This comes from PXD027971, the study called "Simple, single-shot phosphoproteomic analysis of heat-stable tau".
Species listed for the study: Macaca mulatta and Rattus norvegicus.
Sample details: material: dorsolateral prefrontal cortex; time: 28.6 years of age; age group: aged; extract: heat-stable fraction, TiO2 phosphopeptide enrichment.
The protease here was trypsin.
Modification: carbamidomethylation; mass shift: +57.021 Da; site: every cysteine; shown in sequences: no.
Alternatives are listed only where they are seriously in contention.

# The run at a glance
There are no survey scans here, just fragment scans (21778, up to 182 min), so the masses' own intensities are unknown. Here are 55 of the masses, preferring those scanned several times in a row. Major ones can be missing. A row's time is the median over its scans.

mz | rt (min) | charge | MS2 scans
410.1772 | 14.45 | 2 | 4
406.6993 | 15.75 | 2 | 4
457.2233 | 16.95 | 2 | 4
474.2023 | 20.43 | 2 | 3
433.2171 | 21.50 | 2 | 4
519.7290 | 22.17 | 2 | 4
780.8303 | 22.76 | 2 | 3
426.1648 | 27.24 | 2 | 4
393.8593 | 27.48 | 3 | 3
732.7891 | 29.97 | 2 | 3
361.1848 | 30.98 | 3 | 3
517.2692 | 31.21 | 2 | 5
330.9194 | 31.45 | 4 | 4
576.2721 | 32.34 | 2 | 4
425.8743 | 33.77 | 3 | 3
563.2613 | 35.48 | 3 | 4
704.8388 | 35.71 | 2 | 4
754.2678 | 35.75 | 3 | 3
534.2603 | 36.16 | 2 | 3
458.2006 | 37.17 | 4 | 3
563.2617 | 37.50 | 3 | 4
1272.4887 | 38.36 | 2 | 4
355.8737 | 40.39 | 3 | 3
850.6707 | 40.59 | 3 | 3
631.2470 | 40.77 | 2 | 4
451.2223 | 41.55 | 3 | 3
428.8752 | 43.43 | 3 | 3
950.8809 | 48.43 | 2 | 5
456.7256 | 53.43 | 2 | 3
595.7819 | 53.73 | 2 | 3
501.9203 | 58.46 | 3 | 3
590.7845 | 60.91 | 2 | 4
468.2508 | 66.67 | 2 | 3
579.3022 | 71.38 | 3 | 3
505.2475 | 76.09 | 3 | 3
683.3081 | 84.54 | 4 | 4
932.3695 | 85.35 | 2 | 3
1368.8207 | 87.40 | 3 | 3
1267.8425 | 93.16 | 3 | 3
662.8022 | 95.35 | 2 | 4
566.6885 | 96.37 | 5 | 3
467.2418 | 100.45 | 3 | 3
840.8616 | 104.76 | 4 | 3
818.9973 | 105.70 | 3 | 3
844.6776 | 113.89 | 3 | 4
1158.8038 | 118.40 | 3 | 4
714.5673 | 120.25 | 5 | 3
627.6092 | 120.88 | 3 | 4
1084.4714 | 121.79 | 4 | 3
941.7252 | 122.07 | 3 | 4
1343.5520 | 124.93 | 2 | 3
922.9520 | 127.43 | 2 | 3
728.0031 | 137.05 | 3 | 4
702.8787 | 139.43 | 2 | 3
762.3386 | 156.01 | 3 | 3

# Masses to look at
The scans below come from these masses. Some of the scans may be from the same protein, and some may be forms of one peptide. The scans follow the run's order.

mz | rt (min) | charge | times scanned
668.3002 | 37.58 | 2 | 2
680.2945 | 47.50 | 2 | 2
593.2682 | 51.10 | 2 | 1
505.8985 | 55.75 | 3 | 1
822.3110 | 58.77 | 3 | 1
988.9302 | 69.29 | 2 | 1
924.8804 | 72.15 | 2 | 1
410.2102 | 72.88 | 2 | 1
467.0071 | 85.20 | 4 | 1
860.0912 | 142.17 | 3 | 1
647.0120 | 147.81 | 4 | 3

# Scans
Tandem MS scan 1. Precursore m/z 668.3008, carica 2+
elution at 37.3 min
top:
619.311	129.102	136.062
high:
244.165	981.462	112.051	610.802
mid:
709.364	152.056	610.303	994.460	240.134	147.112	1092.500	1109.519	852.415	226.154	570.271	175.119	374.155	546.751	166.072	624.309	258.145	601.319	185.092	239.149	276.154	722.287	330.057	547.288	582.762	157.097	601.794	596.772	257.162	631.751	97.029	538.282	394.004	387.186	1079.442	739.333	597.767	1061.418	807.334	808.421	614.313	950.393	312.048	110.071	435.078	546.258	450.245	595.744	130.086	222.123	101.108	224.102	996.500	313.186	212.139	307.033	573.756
Potential peptides:
- KQELDSSHS[Phospho]PK, 98%
Protein: Protein piccolo (PCLO, F7HKA9)
Assignments:
  147.11 y1
  244.17 y2
  722.29 y6
  950.39 y8
  1079.44 y9
  257.16 b2
  614.31 b5
  129.10 y1-18
  130.09 y1-17
  226.15 y2-18
  313.19 y3-98
  450.25 y4-98
  624.31 y6-98
  739.33 y7-98
  852.42 y8-98
  981.46 y9-98
  1061.42 y9-18
  1109.52 y10-98
  595.74 y10-17^2+
  239.15 b2-18
  240.13 b2-17
  994.46 b9-98
  546.26 b10-98^2+
  101.11 a1
  619.31 parent-98^2+
  110.07 imm H

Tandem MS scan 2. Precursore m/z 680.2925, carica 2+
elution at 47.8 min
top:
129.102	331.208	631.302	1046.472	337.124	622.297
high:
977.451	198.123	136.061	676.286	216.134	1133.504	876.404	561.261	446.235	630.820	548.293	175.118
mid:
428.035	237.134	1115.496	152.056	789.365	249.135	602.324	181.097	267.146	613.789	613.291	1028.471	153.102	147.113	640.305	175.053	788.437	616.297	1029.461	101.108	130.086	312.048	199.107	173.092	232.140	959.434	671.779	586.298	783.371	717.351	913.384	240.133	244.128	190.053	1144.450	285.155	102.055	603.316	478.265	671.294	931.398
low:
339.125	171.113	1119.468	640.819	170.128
Potential peptides:
- KSS[Phospho]TSIDDDVGR, 85%
- KSST[Phospho]SIDDDVGR, 10%
These differ only in where the modification sits.
Protein: Protein piccolo (PCLO, F7HKA9)
Assignments (top candidate):
  175.12 y1
  232.14 y2
  331.21 y3
  446.24 y4
  561.26 y5
  676.29 y6
  789.37 y7
  876.40 y8
  977.45 y9
  1144.45 y10
  216.13 b2
  959.43 y9-18
  1046.47 y10-98
  1133.50 y11-98
  198.12 b2-18
  199.11 b2-17
  285.16 b3-98
  931.40 b9-98
  101.11 a1
  631.30 parent-98^2+
  671.78 parent-17^2+

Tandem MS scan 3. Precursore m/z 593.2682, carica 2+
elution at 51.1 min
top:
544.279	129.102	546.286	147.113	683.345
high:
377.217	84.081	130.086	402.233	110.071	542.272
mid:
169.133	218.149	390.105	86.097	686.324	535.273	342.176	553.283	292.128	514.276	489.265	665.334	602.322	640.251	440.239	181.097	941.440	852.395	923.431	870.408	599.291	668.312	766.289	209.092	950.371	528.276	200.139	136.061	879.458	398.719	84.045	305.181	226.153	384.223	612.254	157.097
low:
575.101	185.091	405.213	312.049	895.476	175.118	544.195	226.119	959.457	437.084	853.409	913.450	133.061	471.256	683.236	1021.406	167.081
Potential peptides:
- [Gln->pyro-Glu]-QPT[Phospho]LHGSPSAK, 99%
Protein: Protein piccolo (PCLO, F7HKA9)
Assignments:
  147.11 y1
  218.15 y2
  305.18 y3
  402.23 y4
  489.27 y5
  546.29 y6
  683.35 y7
  342.18 y7^2+
  398.72 y8^2+
  209.09 b2
  390.11 b3
  640.25 b5
  129.10 y1-18
  130.09 y1-17
  200.14 y2-18
  384.22 y4-18
  471.26 y5-18
  528.28 y6-18
  665.33 y7-18
  879.46 y9-98
  440.24 y9-98^2+
  292.13 b3-98
  405.21 b4-98
  542.27 b5-98
  599.29 b6-98
  686.32 b7-98
  766.29 b7-18
  870.41 b9-98
  950.37 b9-18
  941.44 b10-98
  1021.41 b10-18
  84.05 a1
  181.10 a2
  612.25 a5
  544.28 parent-98^2+
  157.10 int. SP-28
  167.08 int. SP-18
  185.09 int. SP
  84.08 imm K-17
  86.10 imm L/I
  110.07 imm H

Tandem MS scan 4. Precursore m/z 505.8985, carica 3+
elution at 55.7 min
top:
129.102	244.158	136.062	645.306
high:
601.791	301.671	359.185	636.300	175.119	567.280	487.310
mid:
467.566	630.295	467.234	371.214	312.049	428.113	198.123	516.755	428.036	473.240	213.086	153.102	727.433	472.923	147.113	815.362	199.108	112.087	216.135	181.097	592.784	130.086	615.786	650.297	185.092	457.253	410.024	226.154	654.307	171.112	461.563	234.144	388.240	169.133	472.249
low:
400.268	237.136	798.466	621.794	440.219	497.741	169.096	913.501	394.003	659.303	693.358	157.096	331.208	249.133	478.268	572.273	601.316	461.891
Against scan 2, the neutral mass is about 156.10 Da heavier. The peaks in common include that scan's b2 and y1. Moved by the same mass: that scan's y2 to 388.24 (y3 here), y3 to 487.31 (y4 here).
Potential peptides:
- KSS[Phospho]TSIDDDVGRR, 98%
Protein: Protein piccolo (PCLO, F7HKA9)
Assignments:
  175.12 y1
  388.24 y3
  487.31 y4
  244.16 y4^2+
  301.67 y5^2+
  359.19 y6^2+
  473.24 y8^2+
  516.76 y9^2+
  567.28 y10^2+
  216.14 b2
  371.21 y3-17
  815.36 y7-17
  601.79 y11-98^2+
  645.31 y12-98^2+
  198.12 b2-18
  199.11 b2-17
  129.10 int. VG-28
  157.10 int. VG
  112.09 imm R-17

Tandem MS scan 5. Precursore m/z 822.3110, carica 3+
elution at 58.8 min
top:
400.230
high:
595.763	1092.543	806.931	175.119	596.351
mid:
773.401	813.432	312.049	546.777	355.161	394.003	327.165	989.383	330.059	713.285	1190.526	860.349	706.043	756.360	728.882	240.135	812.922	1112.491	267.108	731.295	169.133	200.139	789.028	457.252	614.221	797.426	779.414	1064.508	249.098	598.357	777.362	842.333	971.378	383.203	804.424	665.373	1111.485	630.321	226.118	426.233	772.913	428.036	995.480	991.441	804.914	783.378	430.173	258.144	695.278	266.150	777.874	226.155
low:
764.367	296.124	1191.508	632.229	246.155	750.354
Potential peptides:
- EHYDSVEESS[Phospho]ESENS[Phospho]PVPQR, 45%
- EHYDSVEES[Phospho]SESENS[Phospho]PVPQR, 35%
- EHYDSVEESSES[Phospho]ENS[Phospho]PVPQR, 10%
These differ only in where the modification sits.
Protein: Protein piccolo (PCLO, F7HKA9)
Assignments (top candidate):
  175.12 y1
  400.23 y3
  596.35 y5
  267.11 b2
  430.17 b3
  632.23 b5
  731.30 b6
  860.35 b7
  989.38 b8
  383.20 y3-17
  665.37 y6-98
  779.41 y7-98
  995.48 y9-98
  249.10 b2-18
  614.22 b5-18
  713.29 b6-18
  842.33 b7-18
  971.38 b8-18

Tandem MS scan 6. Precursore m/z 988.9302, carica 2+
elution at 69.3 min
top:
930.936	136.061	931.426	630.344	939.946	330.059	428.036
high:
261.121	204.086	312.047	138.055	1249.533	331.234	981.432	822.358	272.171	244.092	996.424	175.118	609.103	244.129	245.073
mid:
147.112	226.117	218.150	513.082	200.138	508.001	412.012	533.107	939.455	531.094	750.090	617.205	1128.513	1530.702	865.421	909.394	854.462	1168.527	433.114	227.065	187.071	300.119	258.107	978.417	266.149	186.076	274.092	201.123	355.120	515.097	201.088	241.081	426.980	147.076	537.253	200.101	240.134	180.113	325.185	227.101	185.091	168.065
Potential peptides:
- KDSFSQESSPSS[Phospho]PSDLAK, 85%
- KDSFSQESSPS[Phospho]SPSDLAK, 5%
These differ only in where the modification sits.
Protein: Protein piccolo (PCLO, F7HKA9)
Assignments (top candidate):
  147.11 y1
  218.15 y2
  331.23 y3
  630.34 y6
  981.43 y9
  244.13 b2
  822.36 b7
  909.39 b8
  996.42 b9
  200.14 y2-18
  201.12 y2-17
  226.12 b2-18
  227.10 b2-17
  978.42 b9-18
  1249.53 b12-98
  939.95 parent-98^2+
  300.12 int. PSD

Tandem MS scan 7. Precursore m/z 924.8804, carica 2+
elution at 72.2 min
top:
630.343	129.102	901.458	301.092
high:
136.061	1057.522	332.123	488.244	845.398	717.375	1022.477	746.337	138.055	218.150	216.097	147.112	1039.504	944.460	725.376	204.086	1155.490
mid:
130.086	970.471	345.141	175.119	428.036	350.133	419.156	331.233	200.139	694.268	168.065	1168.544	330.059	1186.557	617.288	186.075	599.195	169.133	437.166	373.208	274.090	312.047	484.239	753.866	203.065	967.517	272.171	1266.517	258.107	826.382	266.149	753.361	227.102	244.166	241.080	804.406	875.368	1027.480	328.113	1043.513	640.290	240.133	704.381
Compared with scan 6, the neutral mass is about 128.10 Da lighter. Recurring here: that scan's y1, y2, y3 and y6. Shifted by that mass: scan 6's b7 to 694.27 (b6 here).
Potential peptides:
- DSFSQESS[Phospho]PSSPSDLAK, 98%
Protein: Protein piccolo (PCLO, F7HKA9)
Assignments:
  147.11 y1
  218.15 y2
  331.23 y3
  630.34 y6
  717.38 y7
  804.41 y8
  901.46 y9
  1155.49 y11
  203.07 b2
  350.13 b3
  437.17 b4
  694.27 b6
  129.10 y1-18
  130.09 y1-17
  200.14 y2-18
  1057.52 y11-98
  1186.56 y12-98
  1266.52 y12-18
  332.12 b3-18
  419.16 b4-18
  216.10 int. SQ
  258.11 int. QE
  345.14 int. SQE
  484.24 int. PSDLA

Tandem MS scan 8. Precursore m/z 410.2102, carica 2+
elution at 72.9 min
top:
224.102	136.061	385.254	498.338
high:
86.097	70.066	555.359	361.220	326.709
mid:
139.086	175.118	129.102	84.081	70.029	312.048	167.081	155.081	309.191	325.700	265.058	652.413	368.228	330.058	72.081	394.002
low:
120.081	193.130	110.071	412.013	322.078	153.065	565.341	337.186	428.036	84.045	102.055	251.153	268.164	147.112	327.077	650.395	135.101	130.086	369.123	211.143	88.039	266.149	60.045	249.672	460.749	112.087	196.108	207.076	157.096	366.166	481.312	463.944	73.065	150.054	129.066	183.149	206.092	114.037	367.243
Potential peptides:
- S[Phospho]PGLPIR, 95%
Protein: Hepatic and glial cell adhesion molecule (HEPACAM, A0A5F8A312) (or a close relative)
Assignments:
  175.12 y1
  385.25 y3
  498.34 y4
  249.67 y4^2+
  555.36 y5
  652.41 y6
  326.71 y6^2+
  265.06 b2
  322.08 b3
  367.24 y3-18
  368.23 y3-17
  481.31 y4-17
  167.08 b2-98
  224.10 b3-98
  337.19 b4-98
  361.22 parent-98^2+
  155.08 int. PG
  183.15 int. LP-28
  211.14 int. LP
  268.16 int. PGL
  70.07 imm P
  86.10 imm L/I
  112.09 imm R-17

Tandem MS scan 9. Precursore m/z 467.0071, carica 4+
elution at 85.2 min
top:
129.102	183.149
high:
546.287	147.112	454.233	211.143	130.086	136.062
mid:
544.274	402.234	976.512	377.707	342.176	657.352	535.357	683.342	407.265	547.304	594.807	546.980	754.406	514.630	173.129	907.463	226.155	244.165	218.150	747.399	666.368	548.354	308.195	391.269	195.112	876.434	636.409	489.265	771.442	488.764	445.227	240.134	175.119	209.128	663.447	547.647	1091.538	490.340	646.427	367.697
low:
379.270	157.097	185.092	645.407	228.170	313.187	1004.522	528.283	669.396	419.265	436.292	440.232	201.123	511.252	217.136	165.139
Relative to scan 3, the neutral mass is about 679.48 Da heavier. Recurring here: scan 3's y1, y2, y4, y5, y6, y7 and y7^2+.
Potential peptides:
- KPPLVKQPT[Phospho]LHGSPSAK, 99%
Protein: Protein piccolo (PCLO, F7HKA9)
Assignments:
  147.11 y1
  218.15 y2
  402.23 y4
  489.27 y5
  546.29 y6
  683.34 y7
  342.18 y7^2+
  226.16 b2
  436.29 b4
  535.36 b5
  663.45 b6
  129.10 y1-18
  130.09 y1-17
  201.12 y2-17
  440.23 y9-98^2+
  976.51 y10-98
  488.76 y10-98^2+
  666.37 y13-98^2+
  771.44 y15-98^2+
  209.13 b2-17
  419.27 b4-17
  646.43 b6-17
  308.20 int. PPL
  407.27 int. PPLV

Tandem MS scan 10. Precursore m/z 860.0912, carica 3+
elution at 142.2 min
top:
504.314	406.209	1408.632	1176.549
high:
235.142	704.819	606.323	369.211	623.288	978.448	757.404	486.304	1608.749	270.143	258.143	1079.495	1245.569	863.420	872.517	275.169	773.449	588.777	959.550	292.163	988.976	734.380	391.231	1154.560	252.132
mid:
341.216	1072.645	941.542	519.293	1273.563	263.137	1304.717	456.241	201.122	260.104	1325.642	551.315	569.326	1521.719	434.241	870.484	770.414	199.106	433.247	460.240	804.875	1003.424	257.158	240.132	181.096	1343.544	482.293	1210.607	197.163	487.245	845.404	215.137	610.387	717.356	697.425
Potential peptides:
- VYKLPTAVSLYS[Phospho]PTDEQSIMQK, 99%
Protein: Protein piccolo (PCLO, F7HKA9)
Assignments:
  275.17 y2
  406.21 y3
  519.29 y4
  606.32 y5
  734.38 y6
  863.42 y7
  978.45 y8
  1079.50 y9
  1176.55 y10
  588.78 y10^2+
  1343.54 y11
  263.14 b2
  391.23 b3
  504.31 b4
  773.45 b7
  872.52 b8
  959.55 b9
  257.16 y2-18
  258.14 y2-17
  717.36 y6-17
  845.40 y7-18
  1245.57 y11-98
  623.29 y11-98^2+
  1408.63 y12-98
  704.82 y12-98^2+
  1521.72 y13-98
  1608.75 y14-98
  804.88 y14-98^2+
  988.98 y18-98^2+
  486.30 b4-18
  941.54 b9-18
  1304.72 b12-98
  235.14 a2
  181.10 int. PT-18
  199.11 int. PT
  201.12 int. SL
  252.13 int. PTA-18
  260.10 int. MQ
  270.14 int. PTA
  292.16 int. YK
  369.21 int. PTAV
  456.24 int. PTAVS
  569.33 int. PTAVSL

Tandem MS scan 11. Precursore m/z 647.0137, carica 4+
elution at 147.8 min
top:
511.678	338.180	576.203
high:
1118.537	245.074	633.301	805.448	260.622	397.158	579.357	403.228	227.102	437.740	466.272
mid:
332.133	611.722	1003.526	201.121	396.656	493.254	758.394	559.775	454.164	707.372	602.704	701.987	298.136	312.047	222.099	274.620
Potential peptides:
- HSWHDEDDEAFDES[Phospho]PELKYR, 99%
Protein: Protein piccolo (PCLO, F7HKA9)
Assignments:
  338.18 y2
  466.27 y3
  579.36 y4
  805.45 y6
  403.23 y6^2+
  274.62 b4^2+
  332.13 b5^2+
  396.66 b6^2+
  454.16 b7^2+
  511.68 b8^2+
  576.20 b9^2+
  611.72 b10^2+
  437.74 y7-98^2+
  1003.53 y8-98
  1118.54 y9-98
  559.78 y9-98^2+
  633.30 y10-98^2+
  602.70 b10-18^2+
  227.10 int. PE
  245.07 int. DE

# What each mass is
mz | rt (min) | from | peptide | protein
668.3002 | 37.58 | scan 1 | KQELDSSHS[Phospho]PK | PCLO
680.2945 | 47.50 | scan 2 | KSS[Phospho]TSIDDDVGR (site uncertain) | PCLO
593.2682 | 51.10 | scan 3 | [Gln->pyro-Glu]-QPT[Phospho]LHGSPSAK | PCLO
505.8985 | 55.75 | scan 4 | KSS[Phospho]TSIDDDVGRR | PCLO
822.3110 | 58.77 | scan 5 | EHYDSVEESS[Phospho]ESENS[Phospho]PVPQR (site uncertain) | PCLO
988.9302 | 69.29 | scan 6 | KDSFSQESSPSS[Phospho]PSDLAK (site uncertain) | PCLO
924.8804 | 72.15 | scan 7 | DSFSQESS[Phospho]PSSPSDLAK | PCLO
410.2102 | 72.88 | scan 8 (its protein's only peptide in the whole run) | S[Phospho]PGLPIR | HEPACAM (or a close relative) (rests on one peptide)
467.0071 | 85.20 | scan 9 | KPPLVKQPT[Phospho]LHGSPSAK | PCLO
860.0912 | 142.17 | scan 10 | VYKLPTAVSLYS[Phospho]PTDEQSIMQK | PCLO
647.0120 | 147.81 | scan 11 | HSWHDEDDEAFDES[Phospho]PELKYR | PCLO

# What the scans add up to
- Scans 1, 2, 3, 4, 5, 6, 7, 9, 10 and 11: 10 peptides of Protein piccolo (PCLO, F7HKA9). These scans cover residues 84-94, 682-698, 1372-1389, 1486-1505, 1592-1624 and 1861-1882 of its 5181 residues.